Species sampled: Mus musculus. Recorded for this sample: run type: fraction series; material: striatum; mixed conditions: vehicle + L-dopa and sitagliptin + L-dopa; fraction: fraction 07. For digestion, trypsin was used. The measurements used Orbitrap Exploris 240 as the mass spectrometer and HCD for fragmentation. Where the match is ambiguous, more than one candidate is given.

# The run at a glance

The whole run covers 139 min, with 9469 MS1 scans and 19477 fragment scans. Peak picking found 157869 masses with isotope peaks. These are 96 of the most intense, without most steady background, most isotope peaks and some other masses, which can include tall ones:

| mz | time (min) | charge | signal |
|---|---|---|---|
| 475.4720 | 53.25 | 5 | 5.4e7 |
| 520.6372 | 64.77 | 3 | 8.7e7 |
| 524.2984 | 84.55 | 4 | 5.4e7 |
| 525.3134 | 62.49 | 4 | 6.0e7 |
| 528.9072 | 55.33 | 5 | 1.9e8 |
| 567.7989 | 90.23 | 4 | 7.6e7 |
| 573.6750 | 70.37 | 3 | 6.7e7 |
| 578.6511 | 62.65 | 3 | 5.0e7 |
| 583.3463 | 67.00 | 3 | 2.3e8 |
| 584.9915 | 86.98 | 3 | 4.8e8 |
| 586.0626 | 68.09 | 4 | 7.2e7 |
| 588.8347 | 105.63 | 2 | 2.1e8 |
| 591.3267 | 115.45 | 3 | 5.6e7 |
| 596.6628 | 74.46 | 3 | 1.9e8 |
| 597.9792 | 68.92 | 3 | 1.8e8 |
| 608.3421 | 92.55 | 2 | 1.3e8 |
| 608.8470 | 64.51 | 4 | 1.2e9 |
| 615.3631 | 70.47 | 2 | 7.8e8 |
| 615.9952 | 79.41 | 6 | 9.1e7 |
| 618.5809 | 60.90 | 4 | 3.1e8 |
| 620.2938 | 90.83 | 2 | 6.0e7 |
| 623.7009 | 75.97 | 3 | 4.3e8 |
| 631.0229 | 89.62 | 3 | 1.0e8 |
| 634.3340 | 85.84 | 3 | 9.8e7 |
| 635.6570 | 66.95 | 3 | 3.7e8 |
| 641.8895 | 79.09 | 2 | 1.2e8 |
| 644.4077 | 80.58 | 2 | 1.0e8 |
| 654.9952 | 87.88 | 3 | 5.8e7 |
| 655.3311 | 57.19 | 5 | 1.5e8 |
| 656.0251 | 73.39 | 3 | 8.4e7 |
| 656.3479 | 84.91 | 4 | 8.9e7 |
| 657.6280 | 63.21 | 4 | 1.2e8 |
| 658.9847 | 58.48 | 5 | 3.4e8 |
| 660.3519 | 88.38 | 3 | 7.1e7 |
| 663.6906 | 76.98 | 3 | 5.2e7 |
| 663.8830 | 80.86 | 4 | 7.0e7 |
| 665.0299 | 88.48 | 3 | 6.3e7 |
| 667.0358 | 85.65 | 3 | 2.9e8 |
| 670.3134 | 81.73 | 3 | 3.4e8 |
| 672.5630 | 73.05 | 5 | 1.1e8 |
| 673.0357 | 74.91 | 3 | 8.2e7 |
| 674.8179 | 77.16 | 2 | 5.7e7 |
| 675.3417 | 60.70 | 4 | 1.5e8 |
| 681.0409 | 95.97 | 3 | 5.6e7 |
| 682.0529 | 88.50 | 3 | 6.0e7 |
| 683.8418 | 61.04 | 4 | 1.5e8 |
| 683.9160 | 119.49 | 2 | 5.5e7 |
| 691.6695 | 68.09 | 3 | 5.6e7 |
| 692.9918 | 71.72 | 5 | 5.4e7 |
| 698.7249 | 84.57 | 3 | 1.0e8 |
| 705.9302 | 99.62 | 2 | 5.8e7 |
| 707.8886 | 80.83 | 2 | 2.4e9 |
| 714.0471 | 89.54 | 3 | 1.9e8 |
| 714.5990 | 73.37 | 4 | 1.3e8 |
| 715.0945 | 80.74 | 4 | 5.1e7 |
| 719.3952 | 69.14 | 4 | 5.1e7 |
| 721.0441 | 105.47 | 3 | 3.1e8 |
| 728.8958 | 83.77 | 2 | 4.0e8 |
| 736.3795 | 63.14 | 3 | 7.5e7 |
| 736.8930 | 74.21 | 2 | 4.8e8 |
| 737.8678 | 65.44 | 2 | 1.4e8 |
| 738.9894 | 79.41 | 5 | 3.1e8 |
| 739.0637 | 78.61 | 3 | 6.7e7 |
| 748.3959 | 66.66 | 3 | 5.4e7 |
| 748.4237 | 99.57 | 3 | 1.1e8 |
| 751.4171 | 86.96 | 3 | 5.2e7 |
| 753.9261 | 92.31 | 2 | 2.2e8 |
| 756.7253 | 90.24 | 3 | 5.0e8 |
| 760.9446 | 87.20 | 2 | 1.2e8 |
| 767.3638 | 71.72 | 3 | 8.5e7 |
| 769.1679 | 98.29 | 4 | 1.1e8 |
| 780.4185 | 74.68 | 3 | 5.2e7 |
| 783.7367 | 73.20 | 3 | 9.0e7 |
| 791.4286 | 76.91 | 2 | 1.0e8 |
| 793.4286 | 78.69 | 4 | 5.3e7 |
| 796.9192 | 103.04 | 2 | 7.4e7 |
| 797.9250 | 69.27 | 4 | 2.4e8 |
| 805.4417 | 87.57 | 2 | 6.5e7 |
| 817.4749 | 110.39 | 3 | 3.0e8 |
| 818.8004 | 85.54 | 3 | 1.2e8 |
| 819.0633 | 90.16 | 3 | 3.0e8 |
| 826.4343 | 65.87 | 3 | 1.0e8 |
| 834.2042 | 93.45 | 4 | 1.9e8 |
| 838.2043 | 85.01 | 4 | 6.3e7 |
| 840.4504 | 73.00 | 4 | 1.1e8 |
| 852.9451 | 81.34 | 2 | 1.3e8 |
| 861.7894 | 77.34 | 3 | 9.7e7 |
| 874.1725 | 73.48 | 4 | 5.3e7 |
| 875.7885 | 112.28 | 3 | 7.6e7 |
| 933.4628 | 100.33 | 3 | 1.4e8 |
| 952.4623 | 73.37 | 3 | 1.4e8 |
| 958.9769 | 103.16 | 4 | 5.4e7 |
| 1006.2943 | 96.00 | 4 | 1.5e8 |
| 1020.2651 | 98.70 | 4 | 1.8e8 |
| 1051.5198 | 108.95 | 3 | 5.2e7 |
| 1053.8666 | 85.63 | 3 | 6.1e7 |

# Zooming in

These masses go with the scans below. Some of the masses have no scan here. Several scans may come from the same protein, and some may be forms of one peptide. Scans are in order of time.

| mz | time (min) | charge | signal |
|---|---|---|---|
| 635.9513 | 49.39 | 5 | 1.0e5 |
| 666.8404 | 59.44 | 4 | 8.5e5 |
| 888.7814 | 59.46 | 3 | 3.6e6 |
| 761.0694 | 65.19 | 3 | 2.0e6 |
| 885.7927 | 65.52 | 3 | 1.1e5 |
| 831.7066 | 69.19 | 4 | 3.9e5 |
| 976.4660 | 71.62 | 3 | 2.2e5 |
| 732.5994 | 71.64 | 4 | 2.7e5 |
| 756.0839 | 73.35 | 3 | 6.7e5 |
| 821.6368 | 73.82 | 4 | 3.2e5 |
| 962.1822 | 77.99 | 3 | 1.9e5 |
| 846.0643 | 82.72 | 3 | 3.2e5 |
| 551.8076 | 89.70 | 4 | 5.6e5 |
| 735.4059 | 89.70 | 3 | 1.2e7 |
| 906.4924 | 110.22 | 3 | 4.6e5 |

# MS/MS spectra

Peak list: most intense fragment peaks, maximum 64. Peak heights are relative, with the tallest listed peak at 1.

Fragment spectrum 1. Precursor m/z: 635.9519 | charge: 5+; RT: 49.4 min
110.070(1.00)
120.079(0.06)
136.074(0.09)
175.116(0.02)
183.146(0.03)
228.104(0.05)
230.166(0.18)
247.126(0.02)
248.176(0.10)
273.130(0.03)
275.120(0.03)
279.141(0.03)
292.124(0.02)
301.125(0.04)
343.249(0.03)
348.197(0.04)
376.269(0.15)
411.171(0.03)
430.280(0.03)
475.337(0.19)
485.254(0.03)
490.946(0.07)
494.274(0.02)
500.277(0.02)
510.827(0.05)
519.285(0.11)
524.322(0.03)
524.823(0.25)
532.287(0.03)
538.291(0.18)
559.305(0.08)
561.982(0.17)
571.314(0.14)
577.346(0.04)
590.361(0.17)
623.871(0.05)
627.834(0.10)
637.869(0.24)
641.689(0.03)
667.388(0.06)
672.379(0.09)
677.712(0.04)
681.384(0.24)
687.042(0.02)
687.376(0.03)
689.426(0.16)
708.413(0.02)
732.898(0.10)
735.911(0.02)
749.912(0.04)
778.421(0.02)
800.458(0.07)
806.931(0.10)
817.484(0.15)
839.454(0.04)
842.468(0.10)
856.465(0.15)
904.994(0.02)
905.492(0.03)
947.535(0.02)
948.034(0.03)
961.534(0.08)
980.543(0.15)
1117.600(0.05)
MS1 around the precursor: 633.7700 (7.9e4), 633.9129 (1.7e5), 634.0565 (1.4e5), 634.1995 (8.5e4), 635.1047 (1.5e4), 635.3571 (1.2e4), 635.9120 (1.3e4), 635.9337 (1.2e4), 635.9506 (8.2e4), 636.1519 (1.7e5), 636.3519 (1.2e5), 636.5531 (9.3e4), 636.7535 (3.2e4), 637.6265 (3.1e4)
Sequences that fit:
#1 [+229.1629]-ISFNK[+229.1629]PESHGGVPIHHYQVDVK[+229.1629] 0.99
From: Neural cell adhesion molecule 2 (Ncam2, O35136)
Fragment matches:
110.070(1.00) "Imm-H"
120.079(0.06) "Imm-F"
136.074(0.09) "Imm-Y"
175.116(0.02) "?"
183.146(0.03) "?"
228.104(0.05) "?"
230.166(0.18) "tag ion"
247.126(0.02) "HH-28 internal"
248.176(0.10) "?"
273.130(0.03) "HY-28 internal"
275.120(0.03) "HH internal"
279.141(0.03) "?"
292.124(0.02) "YQ internal"
301.125(0.04) "HY internal"
343.249(0.03) "b1"
348.197(0.04) "PIH internal"
376.269(0.15) "y1"
411.171(0.03) "?"
430.280(0.03) "b2"
475.337(0.19) "y2"
485.254(0.03) "PIHH internal"
490.946(0.07) "?"
494.274(0.02) "?"
500.277(0.02) "b9^3"
510.827(0.05) "?"
519.285(0.11) "b10^3"
524.322(0.03) "?"
524.823(0.25) "b5^2"
532.287(0.03) "?"
538.291(0.18) "b11^3"
559.305(0.08) "y7^2"
561.982(0.17) "?"
571.314(0.14) "b12^3"
577.346(0.04) "b3"
590.361(0.17) "y3"
623.871(0.05) "?"
627.834(0.10) "y8^2"
637.869(0.24) "b7^2"
641.689(0.03) "?"
667.388(0.06) "?"
672.379(0.09) "b8-18^2"
677.712(0.04) "?"
681.384(0.24) "b8^2"
687.042(0.02) "b15^3"
687.376(0.03) "b15^3 iso1"
689.426(0.16) "y4"
708.413(0.02) "?"
732.898(0.10) "y10^2"
735.911(0.02) "?"
749.912(0.04) "b9^2"
778.421(0.02) "b10^2"
800.458(0.07) "y5-17"
806.931(0.10) "b11^2"
817.484(0.15) "y5"
839.454(0.04) "y13^2"
842.468(0.10) "?"
856.465(0.15) "b12^2"
904.994(0.02) "b13^2"
905.492(0.03) "b13^2 iso1"
947.535(0.02) "?"
948.034(0.03) "?"
961.534(0.08) "b14^2"
980.543(0.15) "y6"
1117.600(0.05) "y7"

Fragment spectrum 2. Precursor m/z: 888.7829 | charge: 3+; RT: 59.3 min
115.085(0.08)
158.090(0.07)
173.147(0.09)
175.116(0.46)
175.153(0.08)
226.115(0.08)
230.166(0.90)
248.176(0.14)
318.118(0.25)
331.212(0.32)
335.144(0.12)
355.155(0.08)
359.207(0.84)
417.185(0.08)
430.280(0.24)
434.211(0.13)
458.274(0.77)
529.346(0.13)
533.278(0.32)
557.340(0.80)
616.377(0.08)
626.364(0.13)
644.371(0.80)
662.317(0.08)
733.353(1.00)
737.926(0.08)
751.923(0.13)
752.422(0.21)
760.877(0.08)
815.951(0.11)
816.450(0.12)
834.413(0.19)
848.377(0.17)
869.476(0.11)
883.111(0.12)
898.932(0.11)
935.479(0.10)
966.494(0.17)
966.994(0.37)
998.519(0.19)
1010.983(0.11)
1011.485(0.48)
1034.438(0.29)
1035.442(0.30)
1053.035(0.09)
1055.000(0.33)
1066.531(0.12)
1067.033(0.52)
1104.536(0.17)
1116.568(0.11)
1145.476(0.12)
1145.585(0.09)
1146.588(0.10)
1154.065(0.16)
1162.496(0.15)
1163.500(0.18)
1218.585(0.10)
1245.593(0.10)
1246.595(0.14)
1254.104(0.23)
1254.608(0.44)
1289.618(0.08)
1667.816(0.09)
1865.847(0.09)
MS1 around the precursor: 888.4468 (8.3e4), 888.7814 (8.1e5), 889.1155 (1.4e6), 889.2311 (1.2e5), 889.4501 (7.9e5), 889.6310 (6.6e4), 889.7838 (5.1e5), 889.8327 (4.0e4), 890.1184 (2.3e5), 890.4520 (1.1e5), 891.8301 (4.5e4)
Sequences that fit:
#1 [+229.1629]-EVVSPQEFK[+229.1629]QGEDAEVVC[+57.0215]R 0.99
From: Neural cell adhesion molecule 2 (Ncam2, O35136)
Fragment matches:
115.085(0.08) "?"
158.090(0.07) "y1-17"
173.147(0.09) "?"
175.116(0.46) "y1"
175.153(0.08) "?"
226.115(0.08) "PQ internal"
230.166(0.90) "tag ion"
248.176(0.14) "?"
318.118(0.25) "y2-17"
331.212(0.32) "a1"
335.144(0.12) "y2"
355.155(0.08) "PQE internal"
359.207(0.84) "b1"
417.185(0.08) "y3-17"
430.280(0.24) "a2"
434.211(0.13) "y3"
458.274(0.77) "b2"
529.346(0.13) "a3"
533.278(0.32) "y4"
557.340(0.80) "b3"
616.377(0.08) "a4"
626.364(0.13) "b4-18"
644.371(0.80) "b4"
662.317(0.08) "y5"
733.353(1.00) "y6"
737.926(0.08) "?"
751.923(0.13) "b9^2"
752.422(0.21) "b9^2 iso1"
760.877(0.08) "?"
815.951(0.11) "b10^2"
816.450(0.12) "b10^2 iso1"
834.413(0.19) "?"
848.377(0.17) "y7"
869.476(0.11) "b6"
883.111(0.12) "prec-17^3"
898.932(0.11) "?"
935.479(0.10) "?"
966.494(0.17) "b13^2"
966.994(0.37) "b13^2 iso1"
998.519(0.19) "b7"
1010.983(0.11) "y15^2"
1011.485(0.48) "?"
1034.438(0.29) "y9"
1035.442(0.30) "y9 iso1"
1053.035(0.09) "?"
1055.000(0.33) "?"
1066.531(0.12) "b15^2"
1067.033(0.52) "?"
1104.536(0.17) "?"
1116.568(0.11) "?"
1145.476(0.12) "y10-17"
1145.585(0.09) "b8"
1146.588(0.10) "b8 iso1"
1154.065(0.16) "?"
1162.496(0.15) "y10"
1163.500(0.18) "y10 iso1"
1218.585(0.10) "?"
1245.593(0.10) "?"
1246.595(0.14) "?"
1254.104(0.23) "?"
1254.608(0.44) "?"
1289.618(0.08) "?"
1667.816(0.09) "?"
1865.847(0.09) "?"

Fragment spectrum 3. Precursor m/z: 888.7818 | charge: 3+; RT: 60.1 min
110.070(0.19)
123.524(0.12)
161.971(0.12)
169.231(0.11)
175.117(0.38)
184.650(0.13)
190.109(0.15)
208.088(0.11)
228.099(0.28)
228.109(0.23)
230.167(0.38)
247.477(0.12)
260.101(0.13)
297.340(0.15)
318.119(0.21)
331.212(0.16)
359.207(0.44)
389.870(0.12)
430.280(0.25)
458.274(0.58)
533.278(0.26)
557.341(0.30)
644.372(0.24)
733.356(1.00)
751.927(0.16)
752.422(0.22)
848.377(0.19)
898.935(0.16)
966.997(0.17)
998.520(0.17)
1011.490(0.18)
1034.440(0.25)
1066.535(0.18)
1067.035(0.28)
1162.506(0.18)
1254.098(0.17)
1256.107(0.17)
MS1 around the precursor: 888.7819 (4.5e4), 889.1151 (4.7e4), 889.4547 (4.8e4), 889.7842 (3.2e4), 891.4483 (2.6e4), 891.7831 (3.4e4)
The same precursor as scan 2. Recurring here: that scan's b9^2, b15^2, y1, y4, y6, y7, y9 and y10.
Sequences that fit:
#1 [+229.1629]-EVVSPQEFK[+229.1629]QGEDAEVVC[+57.0215]R 0.99
From: Neural cell adhesion molecule 2 (Ncam2, O35136)
Fragment matches:
110.070(0.19) "?"
123.524(0.12) "?"
161.971(0.12) "?"
169.231(0.11) "?"
175.117(0.38) "y1"
184.650(0.13) "?"
190.109(0.15) "?"
208.088(0.11) "?"
228.099(0.28) "?"
228.109(0.23) "?"
230.167(0.38) "tag ion"
247.477(0.12) "?"
260.101(0.13) "VC[+57.0215] internal"
297.340(0.15) "?"
318.119(0.21) "y2-17"
331.212(0.16) "a1"
359.207(0.44) "b1"
389.870(0.12) "?"
430.280(0.25) "a2"
458.274(0.58) "b2"
533.278(0.26) "y4"
557.341(0.30) "b3"
644.372(0.24) "b4"
733.356(1.00) "y6"
751.927(0.16) "b9^2"
752.422(0.22) "b9^2 iso1"
848.377(0.19) "y7"
898.935(0.16) "?"
966.997(0.17) "?"
998.520(0.17) "b7"
1011.490(0.18) "?"
1034.440(0.25) "y9"
1066.535(0.18) "b15^2"
1067.035(0.28) "b15^2 iso1"
1162.506(0.18) "y10"
1254.098(0.17) "?"
1256.107(0.17) "?"

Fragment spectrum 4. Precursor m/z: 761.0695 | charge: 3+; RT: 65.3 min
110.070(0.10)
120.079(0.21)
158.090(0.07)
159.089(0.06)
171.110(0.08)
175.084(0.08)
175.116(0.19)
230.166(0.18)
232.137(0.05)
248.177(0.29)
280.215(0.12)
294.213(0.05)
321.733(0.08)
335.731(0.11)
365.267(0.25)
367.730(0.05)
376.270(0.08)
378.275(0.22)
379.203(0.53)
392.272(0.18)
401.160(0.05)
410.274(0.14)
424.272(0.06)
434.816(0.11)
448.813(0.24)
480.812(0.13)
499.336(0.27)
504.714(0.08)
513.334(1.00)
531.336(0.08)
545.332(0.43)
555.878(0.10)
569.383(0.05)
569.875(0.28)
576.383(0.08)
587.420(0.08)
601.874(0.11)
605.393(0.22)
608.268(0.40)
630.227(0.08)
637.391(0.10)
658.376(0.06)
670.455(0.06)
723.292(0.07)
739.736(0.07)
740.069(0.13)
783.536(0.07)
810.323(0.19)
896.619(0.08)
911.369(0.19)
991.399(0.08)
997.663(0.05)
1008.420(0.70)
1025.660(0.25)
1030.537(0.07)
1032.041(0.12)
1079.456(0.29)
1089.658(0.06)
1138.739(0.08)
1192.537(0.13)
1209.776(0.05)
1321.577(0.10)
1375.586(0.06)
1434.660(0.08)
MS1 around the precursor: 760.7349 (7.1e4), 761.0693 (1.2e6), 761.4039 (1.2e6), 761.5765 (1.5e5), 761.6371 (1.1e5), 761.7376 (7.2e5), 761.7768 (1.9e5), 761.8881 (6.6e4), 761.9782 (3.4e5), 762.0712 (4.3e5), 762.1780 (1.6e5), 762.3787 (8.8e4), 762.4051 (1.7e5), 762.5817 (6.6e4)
Sequences that fit:
#1 [+229.1629]-K[+229.1629]M[+15.9949]ILEIAPTSDNDFGR 0.99
From: Neural cell adhesion molecule 2 (Ncam2, O35136)
Fragment matches:
110.070(0.10) "?"
120.079(0.21) "Imm-F"
158.090(0.07) "y1-17"
159.089(0.06) "?"
171.110(0.08) "?"
175.084(0.08) "?"
175.116(0.19) "y1"
230.166(0.18) "tag ion"
232.137(0.05) "y2"
248.177(0.29) "?"
280.215(0.12) "?"
294.213(0.05) "b1^2"
321.733(0.08) "?"
335.731(0.11) "?"
365.267(0.25) "?"
367.730(0.05) "b2^2"
376.270(0.08) "?"
378.275(0.22) "?"
379.203(0.53) "y3"
392.272(0.18) "?"
401.160(0.05) "PTSD internal"
410.274(0.14) "?"
424.272(0.06) "b3^2"
434.816(0.11) "?"
448.813(0.24) "?"
480.812(0.13) "b4^2"
499.336(0.27) "?"
504.714(0.08) "y9^2"
513.334(1.00) "?"
531.336(0.08) "?"
545.332(0.43) "b5^2"
555.878(0.10) "?"
569.383(0.05) "?"
569.875(0.28) "?"
576.383(0.08) "?"
587.420(0.08) "b1"
601.874(0.11) "b6^2"
605.393(0.22) "?"
608.268(0.40) "y5"
630.227(0.08) "PTSDND internal"
637.391(0.10) "b7^2"
658.376(0.06) "?"
670.455(0.06) "b2-64"
723.292(0.07) "y6"
739.736(0.07) "prec-64^3"
740.069(0.13) "prec-64^3 iso1"
783.536(0.07) "b3-64"
810.323(0.19) "y7"
896.619(0.08) "b4-64"
911.369(0.19) "y8"
991.399(0.08) "y9-17"
997.663(0.05) "?"
1008.420(0.70) "y9"
1025.660(0.25) "b5-64"
1030.537(0.07) "?"
1032.041(0.12) "?"
1079.456(0.29) "y10"
1089.658(0.06) "b5"
1138.739(0.08) "b6-64"
1192.537(0.13) "y11"
1209.776(0.05) "b7-64"
1321.577(0.10) "y12"
1375.586(0.06) "?"
1434.660(0.08) "y13"

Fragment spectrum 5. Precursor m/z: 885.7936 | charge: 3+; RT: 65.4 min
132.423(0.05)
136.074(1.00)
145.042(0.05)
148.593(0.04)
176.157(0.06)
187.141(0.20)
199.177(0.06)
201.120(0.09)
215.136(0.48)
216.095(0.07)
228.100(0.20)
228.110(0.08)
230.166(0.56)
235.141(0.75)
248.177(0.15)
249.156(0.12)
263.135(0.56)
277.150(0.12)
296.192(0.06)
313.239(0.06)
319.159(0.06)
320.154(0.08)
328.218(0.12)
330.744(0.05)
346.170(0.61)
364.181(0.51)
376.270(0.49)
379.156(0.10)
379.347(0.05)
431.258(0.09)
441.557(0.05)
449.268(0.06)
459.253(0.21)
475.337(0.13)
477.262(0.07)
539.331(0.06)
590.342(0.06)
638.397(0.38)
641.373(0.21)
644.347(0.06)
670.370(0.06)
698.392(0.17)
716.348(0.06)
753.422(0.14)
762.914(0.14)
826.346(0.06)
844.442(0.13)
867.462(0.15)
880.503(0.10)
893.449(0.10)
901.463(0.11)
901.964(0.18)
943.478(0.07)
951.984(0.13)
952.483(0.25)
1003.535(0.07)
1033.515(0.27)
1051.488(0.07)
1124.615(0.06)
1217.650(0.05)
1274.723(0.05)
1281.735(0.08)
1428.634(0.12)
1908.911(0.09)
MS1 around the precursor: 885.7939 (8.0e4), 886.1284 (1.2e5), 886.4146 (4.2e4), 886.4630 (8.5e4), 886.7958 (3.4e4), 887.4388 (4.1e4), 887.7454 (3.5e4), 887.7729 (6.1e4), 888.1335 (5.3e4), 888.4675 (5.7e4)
Sequences that fit:
#1 YVTLIYTNYENGK[+229.1629]NDYVK[+229.1629] 0.99
From: Glutathione S-transferase P 1 (Gstp1, P19157)
Fragment matches:
132.423(0.05) "?"
136.074(1.00) "Imm-Y"
145.042(0.05) "?"
148.593(0.04) "?"
176.157(0.06) "?"
187.141(0.20) "TL-28 internal"
199.177(0.06) "?"
201.120(0.09) "VT internal"
215.136(0.48) "TL internal"
216.095(0.07) "TN internal"
228.100(0.20) "?"
228.110(0.08) "?"
230.166(0.56) "tag ion"
235.141(0.75) "a2"
248.177(0.15) "?"
249.156(0.12) "IY-28 internal"
263.135(0.56) "b2"
277.150(0.12) "IY internal"
296.192(0.06) "?"
313.239(0.06) "?"
319.159(0.06) "?"
320.154(0.08) "?"
328.218(0.12) "TLI internal"
330.744(0.05) "?"
346.170(0.61) "b3-18"
364.181(0.51) "b3"
376.270(0.49) "y1"
379.156(0.10) "YTN internal"
379.347(0.05) "?"
431.258(0.09) "?"
441.557(0.05) "?"
449.268(0.06) "a4"
459.253(0.21) "b4-18"
475.337(0.13) "y2"
477.262(0.07) "b4"
539.331(0.06) "?"
590.342(0.06) "b5"
638.397(0.38) "y3"
641.373(0.21) "y7^2"
644.347(0.06) "GK[+229.1629]ND internal"
670.370(0.06) "?"
698.392(0.17) "y8^2"
716.348(0.06) "?"
753.422(0.14) "y4"
762.914(0.14) "y9^2"
826.346(0.06) "?"
844.442(0.13) "y10^2"
867.462(0.15) "y5"
880.503(0.10) "?"
893.449(0.10) "?"
901.463(0.11) "y11^2"
901.964(0.18) "y11^2 iso1"
943.478(0.07) "?"
951.984(0.13) "b14^2"
952.483(0.25) "b14^2 iso1"
1003.535(0.07) "?"
1033.515(0.27) "y13^2"
1051.488(0.07) "?"
1124.615(0.06) "?"
1217.650(0.05) "?"
1274.723(0.05) "?"
1281.735(0.08) "y7"
1428.634(0.12) "?"
1908.911(0.09) "?"

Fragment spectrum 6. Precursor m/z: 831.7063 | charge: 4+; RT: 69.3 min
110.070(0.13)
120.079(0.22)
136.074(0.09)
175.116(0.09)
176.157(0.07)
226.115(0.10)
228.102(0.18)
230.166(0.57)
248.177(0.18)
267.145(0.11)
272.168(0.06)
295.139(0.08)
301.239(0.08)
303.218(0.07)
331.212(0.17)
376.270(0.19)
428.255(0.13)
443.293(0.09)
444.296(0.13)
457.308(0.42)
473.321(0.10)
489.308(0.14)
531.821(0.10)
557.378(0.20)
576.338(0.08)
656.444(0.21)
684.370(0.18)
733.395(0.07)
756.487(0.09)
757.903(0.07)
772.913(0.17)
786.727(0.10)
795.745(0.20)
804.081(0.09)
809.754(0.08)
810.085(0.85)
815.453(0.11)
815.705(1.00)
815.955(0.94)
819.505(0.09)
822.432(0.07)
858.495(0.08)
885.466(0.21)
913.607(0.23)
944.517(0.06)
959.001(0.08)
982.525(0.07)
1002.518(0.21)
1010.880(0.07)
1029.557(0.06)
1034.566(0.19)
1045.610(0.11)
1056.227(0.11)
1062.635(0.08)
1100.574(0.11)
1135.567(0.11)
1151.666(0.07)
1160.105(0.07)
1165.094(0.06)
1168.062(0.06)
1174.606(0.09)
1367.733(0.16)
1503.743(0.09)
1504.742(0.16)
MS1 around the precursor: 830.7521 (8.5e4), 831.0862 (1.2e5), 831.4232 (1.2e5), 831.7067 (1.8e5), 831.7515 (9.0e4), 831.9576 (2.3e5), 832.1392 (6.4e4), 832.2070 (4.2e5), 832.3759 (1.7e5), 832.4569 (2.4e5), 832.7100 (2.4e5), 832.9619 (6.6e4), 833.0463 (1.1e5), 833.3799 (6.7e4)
Sequences that fit:
#1 [+229.1629]-TILVYSRPPC[+57.0215]QPQFSLTEPM[+15.9949]K[+229.1629]K[+229.1629] 0.99
From: BRISC and BRCA1-A complex member 1 (Babam1, Q3UI43)
Fragment matches:
110.070(0.13) "?"
120.079(0.22) "Imm-F"
136.074(0.09) "Imm-Y"
175.116(0.09) "?"
176.157(0.07) "?"
226.115(0.10) "?"
228.102(0.18) "?"
230.166(0.57) "tag ion"
248.177(0.18) "?"
267.145(0.11) "?"
272.168(0.06) "?"
295.139(0.08) "?"
301.239(0.08) "?"
303.218(0.07) "a1"
331.212(0.17) "b1"
376.270(0.19) "y1"
428.255(0.13) "?"
443.293(0.09) "?"
444.296(0.13) "b2"
457.308(0.42) "y4-64^2"
473.321(0.10) "?"
489.308(0.14) "y4^2"
531.821(0.10) "b7^2"
557.378(0.20) "b3"
576.338(0.08) "?"
656.444(0.21) "b4"
684.370(0.18) "?"
733.395(0.07) "?"
756.487(0.09) "?"
757.903(0.07) "?"
772.913(0.17) "b11^2"
786.727(0.10) "?"
795.745(0.20) "?"
804.081(0.09) "?"
809.754(0.08) "?"
810.085(0.85) "?"
815.453(0.11) "?"
815.705(1.00) "prec-64^4"
815.955(0.94) "prec-64^4 iso1"
819.505(0.09) "b5"
822.432(0.07) "?"
858.495(0.08) "?"
885.466(0.21) "b13^2"
913.607(0.23) "y4-64"
944.517(0.06) "?"
959.001(0.08) "b14^2"
982.525(0.07) "?"
1002.518(0.21) "b15^2"
1010.880(0.07) "?"
1029.557(0.06) "?"
1034.566(0.19) "?"
1045.610(0.11) "b7-17"
1056.227(0.11) "?"
1062.635(0.08) "b7"
1100.574(0.11) "b17-18^2"
1135.567(0.11) "?"
1151.666(0.07) "?"
1160.105(0.07) "?"
1165.094(0.06) "b18-18^2"
1168.062(0.06) "?"
1174.606(0.09) "?"
1367.733(0.16) "?"
1503.743(0.09) "?"
1504.742(0.16) "?"

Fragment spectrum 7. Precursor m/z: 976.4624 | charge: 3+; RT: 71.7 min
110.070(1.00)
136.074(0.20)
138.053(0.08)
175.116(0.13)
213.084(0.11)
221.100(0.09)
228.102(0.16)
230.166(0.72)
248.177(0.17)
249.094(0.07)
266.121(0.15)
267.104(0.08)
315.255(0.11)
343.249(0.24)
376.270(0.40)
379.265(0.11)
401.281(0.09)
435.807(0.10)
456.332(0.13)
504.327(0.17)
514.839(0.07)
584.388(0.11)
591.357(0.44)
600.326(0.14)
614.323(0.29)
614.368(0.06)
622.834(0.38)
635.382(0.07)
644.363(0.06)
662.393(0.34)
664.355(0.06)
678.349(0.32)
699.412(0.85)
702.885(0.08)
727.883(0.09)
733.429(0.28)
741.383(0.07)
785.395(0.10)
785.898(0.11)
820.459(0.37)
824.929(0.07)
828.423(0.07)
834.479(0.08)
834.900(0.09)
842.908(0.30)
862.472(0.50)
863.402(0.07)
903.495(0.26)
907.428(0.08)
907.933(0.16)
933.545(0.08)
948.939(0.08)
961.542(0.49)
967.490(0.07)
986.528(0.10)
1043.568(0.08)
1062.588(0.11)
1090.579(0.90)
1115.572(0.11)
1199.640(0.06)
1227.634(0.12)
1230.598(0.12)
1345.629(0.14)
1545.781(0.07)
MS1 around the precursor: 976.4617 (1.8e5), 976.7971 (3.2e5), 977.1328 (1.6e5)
Sequences that fit:
#1 [+229.1629]-ILQDYVEHQVDDEM[+15.9949]M[+15.9949]SAASQK[+229.1629] 0.99
From: Asparagine synthetase [glutamine-hydrolyzing] (Asns, Q61024)
Fragment matches:
110.070(1.00) "Imm-H"
136.074(0.20) "Imm-Y"
138.053(0.08) "?"
175.116(0.13) "?"
213.084(0.11) "?"
221.100(0.09) "?"
228.102(0.16) "?"
230.166(0.72) "tag ion"
248.177(0.17) "?"
249.094(0.07) "EH-18 internal"
266.121(0.15) "HQ internal"
267.104(0.08) "EH internal"
315.255(0.11) "a1"
343.249(0.24) "b1"
376.270(0.40) "y1"
379.265(0.11) "?"
401.281(0.09) "?"
435.807(0.10) "?"
456.332(0.13) "b2"
504.327(0.17) "y2"
514.839(0.07) "?"
584.388(0.11) "b3"
591.357(0.44) "y3"
600.326(0.14) "?"
614.323(0.29) "b8^2"
614.368(0.06) "?"
622.834(0.38) "?"
635.382(0.07) "?"
644.363(0.06) "?"
662.393(0.34) "y4"
664.355(0.06) "?"
678.349(0.32) "b9^2"
699.412(0.85) "b4"
702.885(0.08) "?"
727.883(0.09) "b10^2"
733.429(0.28) "y5"
741.383(0.07) "?"
785.395(0.10) "b11^2"
785.898(0.11) "b11^2 iso1"
820.459(0.37) "y6"
824.929(0.07) "?"
828.423(0.07) "?"
834.479(0.08) "a5"
834.900(0.09) "?"
842.908(0.30) "b12^2"
862.472(0.50) "b5"
863.402(0.07) "?"
903.495(0.26) "y7-64"
907.428(0.08) "b13^2"
907.933(0.16) "b13^2 iso1"
933.545(0.08) "a6"
948.939(0.08) "?"
961.542(0.49) "b6"
967.490(0.07) "y7"
986.528(0.10) "?"
1043.568(0.08) "?"
1062.588(0.11) "a7"
1090.579(0.90) "b7"
1115.572(0.11) "?"
1199.640(0.06) "a8"
1227.634(0.12) "b8"
1230.598(0.12) "?"
1345.629(0.14) "?"
1545.781(0.07) "?"

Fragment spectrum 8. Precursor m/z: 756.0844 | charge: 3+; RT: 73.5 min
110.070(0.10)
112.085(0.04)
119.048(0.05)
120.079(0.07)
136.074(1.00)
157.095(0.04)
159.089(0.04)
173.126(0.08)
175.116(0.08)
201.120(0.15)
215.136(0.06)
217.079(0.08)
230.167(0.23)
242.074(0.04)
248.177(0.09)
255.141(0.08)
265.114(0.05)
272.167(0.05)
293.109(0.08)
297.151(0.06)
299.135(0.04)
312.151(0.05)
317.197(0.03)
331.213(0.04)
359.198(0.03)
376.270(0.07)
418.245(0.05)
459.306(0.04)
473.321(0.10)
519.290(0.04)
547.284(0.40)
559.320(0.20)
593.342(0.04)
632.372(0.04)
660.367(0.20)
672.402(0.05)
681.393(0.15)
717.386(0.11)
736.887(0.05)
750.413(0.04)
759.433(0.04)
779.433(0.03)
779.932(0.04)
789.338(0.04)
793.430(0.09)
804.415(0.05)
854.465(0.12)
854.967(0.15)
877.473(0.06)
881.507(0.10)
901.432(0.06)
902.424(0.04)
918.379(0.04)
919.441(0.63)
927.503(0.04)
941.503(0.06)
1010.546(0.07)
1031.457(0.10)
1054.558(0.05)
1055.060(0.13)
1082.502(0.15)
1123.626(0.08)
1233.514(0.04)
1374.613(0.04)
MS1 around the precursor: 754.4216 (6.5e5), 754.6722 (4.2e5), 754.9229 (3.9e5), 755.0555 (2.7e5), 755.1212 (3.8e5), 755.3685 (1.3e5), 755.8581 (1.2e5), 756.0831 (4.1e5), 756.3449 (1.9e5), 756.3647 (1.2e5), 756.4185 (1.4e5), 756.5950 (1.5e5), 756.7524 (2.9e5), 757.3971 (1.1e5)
Sequences that fit:
#1 [+229.1629]-TLDISNNRLESLPAQLPR 0.99
From: Oligodendrocyte-myelin glycoprotein (Omg, Q63912)
Fragment matches:
110.070(0.10) "?"
112.085(0.04) "Imm-R-17"
119.048(0.05) "?"
120.079(0.07) "?"
136.074(1.00) "?"
157.095(0.04) "?"
159.089(0.04) "?"
173.126(0.08) "?"
175.116(0.08) "y1"
201.120(0.15) "?"
215.136(0.06) "?"
217.079(0.08) "?"
230.167(0.23) "tag ion"
242.074(0.04) "?"
248.177(0.09) "?"
255.141(0.08) "y2-17"
265.114(0.05) "?"
272.167(0.05) "y2"
293.109(0.08) "?"
297.151(0.06) "PAQ internal"
299.135(0.04) "?"
312.151(0.05) "?"
317.197(0.03) "?"
331.213(0.04) "b1"
359.198(0.03) "?"
376.270(0.07) "?"
418.245(0.05) "?"
459.306(0.04) "?"
473.321(0.10) "?"
519.290(0.04) "?"
547.284(0.40) "?"
559.320(0.20) "b3"
593.342(0.04) "?"
632.372(0.04) "?"
660.367(0.20) "?"
672.402(0.05) "b4"
681.393(0.15) "y6"
717.386(0.11) "?"
736.887(0.05) "b11^2"
750.413(0.04) "prec-17^3"
759.433(0.04) "b5"
779.433(0.03) "?"
779.932(0.04) "?"
789.338(0.04) "?"
793.430(0.09) "b12^2"
804.415(0.05) "?"
854.465(0.12) "y15^2"
854.967(0.15) "y15^2 iso1"
877.473(0.06) "b14^2"
881.507(0.10) "y8"
901.432(0.06) "?"
902.424(0.04) "?"
918.379(0.04) "?"
919.441(0.63) "?"
927.503(0.04) "?"
941.503(0.06) "b15^2"
1010.546(0.07) "y9"
1031.457(0.10) "?"
1054.558(0.05) "?"
1055.060(0.13) "?"
1082.502(0.15) "?"
1123.626(0.08) "y10"
1233.514(0.04) "?"
1374.613(0.04) "?"

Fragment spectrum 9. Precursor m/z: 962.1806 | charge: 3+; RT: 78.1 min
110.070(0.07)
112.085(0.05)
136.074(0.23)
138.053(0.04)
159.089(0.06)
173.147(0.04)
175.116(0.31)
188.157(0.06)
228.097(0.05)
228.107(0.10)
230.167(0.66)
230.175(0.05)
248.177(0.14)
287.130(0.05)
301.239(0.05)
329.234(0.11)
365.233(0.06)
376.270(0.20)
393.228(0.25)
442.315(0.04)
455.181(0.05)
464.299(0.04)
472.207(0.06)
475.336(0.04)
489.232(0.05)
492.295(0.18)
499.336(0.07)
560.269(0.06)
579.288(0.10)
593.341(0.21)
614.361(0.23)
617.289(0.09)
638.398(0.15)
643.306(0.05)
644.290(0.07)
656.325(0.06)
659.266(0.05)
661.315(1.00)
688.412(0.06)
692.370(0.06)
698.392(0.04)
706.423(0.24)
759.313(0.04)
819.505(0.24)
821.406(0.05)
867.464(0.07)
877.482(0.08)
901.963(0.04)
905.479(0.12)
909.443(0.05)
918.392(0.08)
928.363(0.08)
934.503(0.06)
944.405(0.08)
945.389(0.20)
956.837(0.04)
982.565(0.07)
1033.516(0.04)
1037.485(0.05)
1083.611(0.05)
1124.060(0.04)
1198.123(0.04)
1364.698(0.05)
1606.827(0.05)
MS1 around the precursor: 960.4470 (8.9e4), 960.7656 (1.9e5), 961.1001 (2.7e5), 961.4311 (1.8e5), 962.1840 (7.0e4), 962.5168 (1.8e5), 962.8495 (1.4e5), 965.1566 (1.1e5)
Against scan 5, the neutral mass is about 229.16 Da heavier. Shared peaks include that scan's y1, y2, y3, y5, y8^2 and y13^2. Shifted by that mass: that scan's b2 to 492.295, b3 to 593.341, b4 to 706.423, b5 to 819.505.
Sequences that fit:
#1 [+229.1629]-YVTLIYTNYENGK[+229.1629]NDYVK[+229.1629] 0.99
From: Glutathione S-transferase P 1 (Gstp1, P19157)
Fragment matches:
110.070(0.07) "?"
112.085(0.05) "?"
136.074(0.23) "Imm-Y"
138.053(0.04) "?"
159.089(0.06) "?"
173.147(0.04) "?"
175.116(0.31) "?"
188.157(0.06) "?"
228.097(0.05) "?"
228.107(0.10) "?"
230.167(0.66) "tag ion"
230.175(0.05) "?"
248.177(0.14) "?"
287.130(0.05) "?"
301.239(0.05) "?"
329.234(0.11) "?"
365.233(0.06) "a1"
376.270(0.20) "y1"
393.228(0.25) "b1"
442.315(0.04) "?"
455.181(0.05) "?"
464.299(0.04) "a2"
472.207(0.06) "?"
475.336(0.04) "y2"
489.232(0.05) "?"
492.295(0.18) "b2"
499.336(0.07) "?"
560.269(0.06) "?"
579.288(0.10) "?"
593.341(0.21) "b3"
614.361(0.23) "?"
617.289(0.09) "?"
638.398(0.15) "y3"
643.306(0.05) "?"
644.290(0.07) "?"
656.325(0.06) "?"
659.266(0.05) "?"
661.315(1.00) "?"
688.412(0.06) "b4-18"
692.370(0.06) "?"
698.392(0.04) "y8^2"
706.423(0.24) "b4"
759.313(0.04) "?"
819.505(0.24) "b5"
821.406(0.05) "?"
867.464(0.07) "y5"
877.482(0.08) "?"
901.963(0.04) "?"
905.479(0.12) "?"
909.443(0.05) "?"
918.392(0.08) "?"
928.363(0.08) "?"
934.503(0.06) "?"
944.405(0.08) "?"
945.389(0.20) "?"
956.837(0.04) "?"
982.565(0.07) "b6"
1033.516(0.04) "y13^2"
1037.485(0.05) "?"
1083.611(0.05) "b7"
1124.060(0.04) "?"
1198.123(0.04) "?"
1364.698(0.05) "?"
1606.827(0.05) "?"
Probable co-eluting peptide: [+229.1629]-YADIESPSYM[+15.9949]APYDNYVPSAPER/3 at m/z 960.77, with y1 (175.116), b3 (579.288), y6 (656.325), b4 (692.370), b5 (821.406)

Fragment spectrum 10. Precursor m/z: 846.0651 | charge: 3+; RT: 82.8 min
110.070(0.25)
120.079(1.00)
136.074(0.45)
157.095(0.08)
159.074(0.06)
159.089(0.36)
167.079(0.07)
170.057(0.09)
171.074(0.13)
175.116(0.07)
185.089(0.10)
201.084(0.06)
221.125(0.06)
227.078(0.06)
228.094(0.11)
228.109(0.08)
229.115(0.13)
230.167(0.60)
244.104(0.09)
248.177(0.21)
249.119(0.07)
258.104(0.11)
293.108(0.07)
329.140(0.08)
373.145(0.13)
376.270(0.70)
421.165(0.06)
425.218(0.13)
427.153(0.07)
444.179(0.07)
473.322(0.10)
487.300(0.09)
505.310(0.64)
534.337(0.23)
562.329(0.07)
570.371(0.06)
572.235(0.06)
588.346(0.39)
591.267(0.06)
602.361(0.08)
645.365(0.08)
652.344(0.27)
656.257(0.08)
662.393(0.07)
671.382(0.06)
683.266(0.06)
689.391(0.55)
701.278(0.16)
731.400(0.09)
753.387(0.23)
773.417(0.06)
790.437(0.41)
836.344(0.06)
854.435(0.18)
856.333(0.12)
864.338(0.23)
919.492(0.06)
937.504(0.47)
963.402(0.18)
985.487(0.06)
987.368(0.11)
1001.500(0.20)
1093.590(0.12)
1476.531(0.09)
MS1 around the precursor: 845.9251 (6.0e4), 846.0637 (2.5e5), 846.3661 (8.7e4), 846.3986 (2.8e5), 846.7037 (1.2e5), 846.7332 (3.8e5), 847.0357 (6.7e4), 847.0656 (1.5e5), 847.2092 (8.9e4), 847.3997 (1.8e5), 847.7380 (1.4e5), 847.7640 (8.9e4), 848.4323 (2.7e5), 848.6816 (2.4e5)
Sequences that fit:
#1 WGEAGAEYVVESTGVFTTM[+15.9949]EK[+229.1629] 0.99
From: Glyceraldehyde-3-phosphate dehydrogenase (Gapdh, P16858)
Fragment matches:
110.070(0.25) "?"
120.079(1.00) "Imm-F"
136.074(0.45) "Imm-Y"
157.095(0.08) "GV internal"
159.074(0.06) "TG internal"
159.089(0.36) "Imm-W"
167.079(0.07) "?"
170.057(0.09) "?"
171.074(0.13) "?"
175.116(0.07) "?"
185.089(0.10) "?"
201.084(0.06) "EA internal"
221.125(0.06) "FT-28 internal"
227.078(0.06) "?"
228.094(0.11) "?"
228.109(0.08) "?"
229.115(0.13) "VE internal"
230.167(0.60) "tag ion"
244.104(0.09) "b2"
248.177(0.21) "?"
249.119(0.07) "FT internal"
258.104(0.11) "GEA internal"
293.108(0.07) "EY internal"
329.140(0.08) "EAGA internal"
373.145(0.13) "b3"
376.270(0.70) "y1"
421.165(0.06) "GAEY internal"
425.218(0.13) "?"
427.153(0.07) "?"
444.179(0.07) "b4"
473.322(0.10) "?"
487.300(0.09) "y2-18"
505.310(0.64) "y2"
534.337(0.23) "?"
562.329(0.07) "?"
570.371(0.06) "?"
572.235(0.06) "b6"
588.346(0.39) "y3-64"
591.267(0.06) "?"
602.361(0.08) "?"
645.365(0.08) "?"
652.344(0.27) "y3"
656.257(0.08) "?"
662.393(0.07) "?"
671.382(0.06) "?"
683.266(0.06) "b7-18"
689.391(0.55) "y4-64"
701.278(0.16) "b7"
731.400(0.09) "?"
753.387(0.23) "y4"
773.417(0.06) "?"
790.437(0.41) "y5-64"
836.344(0.06) "a8"
854.435(0.18) "y5"
856.333(0.12) "?"
864.338(0.23) "b8"
919.492(0.06) "?"
937.504(0.47) "y6-64"
963.402(0.18) "b9"
985.487(0.06) "?"
987.368(0.11) "?"
1001.500(0.20) "y6"
1093.590(0.12) "y8-64"
1476.531(0.09) "?"

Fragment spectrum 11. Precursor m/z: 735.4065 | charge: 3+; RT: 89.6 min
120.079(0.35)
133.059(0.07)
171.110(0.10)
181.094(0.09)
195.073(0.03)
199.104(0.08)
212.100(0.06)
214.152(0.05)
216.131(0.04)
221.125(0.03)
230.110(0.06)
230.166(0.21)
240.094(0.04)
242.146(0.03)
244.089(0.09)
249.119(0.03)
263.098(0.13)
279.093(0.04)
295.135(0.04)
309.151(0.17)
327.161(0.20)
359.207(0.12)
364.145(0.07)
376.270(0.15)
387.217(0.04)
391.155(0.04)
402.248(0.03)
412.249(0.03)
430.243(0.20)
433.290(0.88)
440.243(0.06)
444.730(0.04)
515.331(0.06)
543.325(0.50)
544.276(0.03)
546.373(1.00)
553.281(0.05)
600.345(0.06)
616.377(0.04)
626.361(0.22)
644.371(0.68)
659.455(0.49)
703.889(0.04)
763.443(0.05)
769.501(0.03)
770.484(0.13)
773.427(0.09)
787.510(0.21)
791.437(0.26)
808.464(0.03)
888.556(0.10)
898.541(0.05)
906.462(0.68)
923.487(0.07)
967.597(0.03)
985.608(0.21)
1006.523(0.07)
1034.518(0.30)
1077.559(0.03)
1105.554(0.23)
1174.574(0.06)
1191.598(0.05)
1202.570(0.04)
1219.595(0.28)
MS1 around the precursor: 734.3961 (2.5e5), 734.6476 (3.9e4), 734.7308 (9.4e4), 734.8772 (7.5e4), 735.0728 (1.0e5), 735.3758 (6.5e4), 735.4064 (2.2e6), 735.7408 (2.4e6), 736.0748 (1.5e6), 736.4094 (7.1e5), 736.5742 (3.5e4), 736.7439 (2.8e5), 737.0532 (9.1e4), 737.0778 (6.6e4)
Sequences that fit:
#1 [+229.1629]-EALTFDQANPTQILGK[+229.1629] 0.99
From: Phospholipase A-2-activating protein (Plaa, P27612)
Fragment matches:
120.079(0.35) "Imm-F"
133.059(0.07) "?"
171.110(0.10) "LG internal"
181.094(0.09) "PT-18 internal"
195.073(0.03) "?"
199.104(0.08) "PT internal"
212.100(0.06) "NP internal"
214.152(0.05) "QI-28 internal"
216.131(0.04) "?"
221.125(0.03) "TF-28 internal"
230.110(0.06) "TQ internal"
230.166(0.21) "tag ion"
240.094(0.04) "?"
242.146(0.03) "QI internal"
244.089(0.09) "DQ internal"
249.119(0.03) "TF internal"
263.098(0.13) "FD internal"
279.093(0.04) "?"
295.135(0.04) "?"
309.151(0.17) "PTQ-18 internal"
327.161(0.20) "PTQ internal"
359.207(0.12) "b1"
364.145(0.07) "TFD internal"
376.270(0.15) "y1"
387.217(0.04) "?"
391.155(0.04) "FDQ internal"
402.248(0.03) "a2"
412.249(0.03) "QILG internal"
430.243(0.20) "b2"
433.290(0.88) "y2"
440.243(0.06) "PTQI internal"
444.730(0.04) "?"
515.331(0.06) "a3"
543.325(0.50) "b3"
544.276(0.03) "?"
546.373(1.00) "y3"
553.281(0.05) "?"
600.345(0.06) "?"
616.377(0.04) "a4"
626.361(0.22) "b4-18"
644.371(0.68) "b4"
659.455(0.49) "y4"
703.889(0.04) "?"
763.443(0.05) "a5"
769.501(0.03) "?"
770.484(0.13) "y5-17"
773.427(0.09) "b5-18"
787.510(0.21) "y5"
791.437(0.26) "b5"
808.464(0.03) "?"
888.556(0.10) "y6"
898.541(0.05) "?"
906.462(0.68) "b6"
923.487(0.07) "?"
967.597(0.03) "y7-18"
985.608(0.21) "y7"
1006.523(0.07) "a7"
1034.518(0.30) "b7"
1077.559(0.03) "a8"
1105.554(0.23) "b8"
1174.574(0.06) "?"
1191.598(0.05) "a9"
1202.570(0.04) "b9-17"
1219.595(0.28) "b9"

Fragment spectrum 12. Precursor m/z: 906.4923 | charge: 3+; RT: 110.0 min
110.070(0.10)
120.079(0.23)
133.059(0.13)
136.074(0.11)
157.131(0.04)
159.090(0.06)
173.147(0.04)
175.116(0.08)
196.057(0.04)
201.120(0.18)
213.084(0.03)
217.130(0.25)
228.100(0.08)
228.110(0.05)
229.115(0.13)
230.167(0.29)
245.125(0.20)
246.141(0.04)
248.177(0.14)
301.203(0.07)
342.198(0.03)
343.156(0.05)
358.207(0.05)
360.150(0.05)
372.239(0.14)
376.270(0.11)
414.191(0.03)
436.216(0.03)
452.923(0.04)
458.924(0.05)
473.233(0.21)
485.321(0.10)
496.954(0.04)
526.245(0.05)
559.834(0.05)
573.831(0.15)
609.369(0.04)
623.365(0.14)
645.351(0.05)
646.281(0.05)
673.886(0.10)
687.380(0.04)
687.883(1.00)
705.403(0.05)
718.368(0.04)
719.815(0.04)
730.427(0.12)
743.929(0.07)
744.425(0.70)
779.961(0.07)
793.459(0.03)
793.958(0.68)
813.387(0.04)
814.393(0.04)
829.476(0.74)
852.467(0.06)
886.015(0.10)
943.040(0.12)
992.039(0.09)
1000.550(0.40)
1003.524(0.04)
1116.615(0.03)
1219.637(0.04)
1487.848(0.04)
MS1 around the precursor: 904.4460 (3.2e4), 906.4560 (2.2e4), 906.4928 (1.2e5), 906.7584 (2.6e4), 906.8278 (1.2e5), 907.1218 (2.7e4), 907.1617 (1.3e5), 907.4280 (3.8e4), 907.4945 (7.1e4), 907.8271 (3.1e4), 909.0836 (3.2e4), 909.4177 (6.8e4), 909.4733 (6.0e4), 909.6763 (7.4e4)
Sequences that fit:
#1 [+229.1629]-AAIC[+57.0215]SGK[+229.1629]VEIVAINDPFIDLN 0.99
From: Glyceraldehyde-3-phosphate dehydrogenase (Gapdh, P16858)
Fragment matches:
110.070(0.10) "?"
120.079(0.23) "Imm-F"
133.059(0.13) "y1"
136.074(0.11) "?"
157.131(0.04) "?"
159.090(0.06) "?"
173.147(0.04) "?"
175.116(0.08) "?"
196.057(0.04) "?"
201.120(0.18) "?"
213.084(0.03) "DP internal"
217.130(0.25) "PF-28 internal"
228.100(0.08) "?"
228.110(0.05) "?"
229.115(0.13) "y2-17"
230.167(0.29) "tag ion"
245.125(0.20) "PF internal"
246.141(0.04) "y2"
248.177(0.14) "?"
301.203(0.07) "b1"
342.198(0.03) "VEI internal"
343.156(0.05) "y3-18"
358.207(0.05) "PFI internal"
360.150(0.05) "DPF internal"
372.239(0.14) "b2"
376.270(0.11) "?"
414.191(0.03) "AIND internal"
436.216(0.03) "?"
452.923(0.04) "?"
458.924(0.05) "?"
473.233(0.21) "DPFI internal"
485.321(0.10) "b3"
496.954(0.04) "?"
526.245(0.05) "?"
559.834(0.05) "?"
573.831(0.15) "b7^2"
609.369(0.04) "?"
623.365(0.14) "b8^2"
645.351(0.05) "b4"
646.281(0.05) "?"
673.886(0.10) "?"
687.380(0.04) "?"
687.883(1.00) "b9^2"
705.403(0.05) "?"
718.368(0.04) "y6"
719.815(0.04) "?"
730.427(0.12) "?"
743.929(0.07) "?"
744.425(0.70) "b10^2"
779.961(0.07) "?"
793.459(0.03) "?"
793.958(0.68) "b11^2"
813.387(0.04) "?"
814.393(0.04) "?"
829.476(0.74) "b12^2"
852.467(0.06) "?"
886.015(0.10) "b13^2"
943.040(0.12) "b14^2"
992.039(0.09) "b15-17^2"
1000.550(0.40) "b15^2"
1003.524(0.04) "?"
1116.615(0.03) "?"
1219.637(0.04) "?"
1487.848(0.04) "b10"

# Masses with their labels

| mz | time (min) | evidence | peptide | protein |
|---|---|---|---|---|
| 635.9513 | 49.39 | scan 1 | [+229.1629]-ISFNK[+229.1629]PESHGGVPIHHYQVDVK[+229.1629] | Ncam2 |
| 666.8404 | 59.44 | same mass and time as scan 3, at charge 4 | [+229.1629]-EVVSPQEFK[+229.1629]QGEDAEVVC[+57.0215]R | Ncam2 |
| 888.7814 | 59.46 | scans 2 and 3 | [+229.1629]-EVVSPQEFK[+229.1629]QGEDAEVVC[+57.0215]R | Ncam2 |
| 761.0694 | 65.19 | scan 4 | [+229.1629]-K[+229.1629]M[+15.9949]ILEIAPTSDNDFGR | Ncam2 |
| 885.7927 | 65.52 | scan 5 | YVTLIYTNYENGK[+229.1629]NDYVK[+229.1629] | Gstp1 |
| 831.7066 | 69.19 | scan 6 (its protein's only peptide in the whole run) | [+229.1629]-TILVYSRPPC[+57.0215]QPQFSLTEPM[+15.9949]K[+229.1629]K[+229.1629] | Babam1 (rests on one peptide) |
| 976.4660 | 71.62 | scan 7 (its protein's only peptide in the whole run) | [+229.1629]-ILQDYVEHQVDDEM[+15.9949]M[+15.9949]SAASQK[+229.1629] | Asns (rests on one peptide) |
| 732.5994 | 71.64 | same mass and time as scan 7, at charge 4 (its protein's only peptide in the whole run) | [+229.1629]-ILQDYVEHQVDDEM[+15.9949]M[+15.9949]SAASQK[+229.1629] | Asns (rests on one peptide) |
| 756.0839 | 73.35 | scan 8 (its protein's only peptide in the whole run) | [+229.1629]-TLDISNNRLESLPAQLPR | Omg (rests on one peptide) |
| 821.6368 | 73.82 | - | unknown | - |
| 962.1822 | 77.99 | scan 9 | [+229.1629]-YVTLIYTNYENGK[+229.1629]NDYVK[+229.1629] | Gstp1 |
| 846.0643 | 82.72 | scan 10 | WGEAGAEYVVESTGVFTTM[+15.9949]EK[+229.1629] | Gapdh |
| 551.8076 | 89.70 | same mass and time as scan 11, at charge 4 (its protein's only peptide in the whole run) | [+229.1629]-EALTFDQANPTQILGK[+229.1629] | Plaa (rests on one peptide) |
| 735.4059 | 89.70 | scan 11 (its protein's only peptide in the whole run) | [+229.1629]-EALTFDQANPTQILGK[+229.1629] | Plaa (rests on one peptide) |
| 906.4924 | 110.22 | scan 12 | [+229.1629]-AAIC[+57.0215]SGK[+229.1629]VEIVAINDPFIDLN | Gapdh |

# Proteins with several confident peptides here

- Scans 1, 2, 3 and 4: 3 peptides of Neural cell adhesion molecule 2 (Ncam2, O35136). These scans cover residues 119-137, 457-472 and 514-535 of its 837 residues.
- Scans 10 and 12: 2 peptides of Glyceraldehyde-3-phosphate dehydrogenase (Gapdh, P16858). These scans cover residues 19-39 and 85-105 of its 333 residues.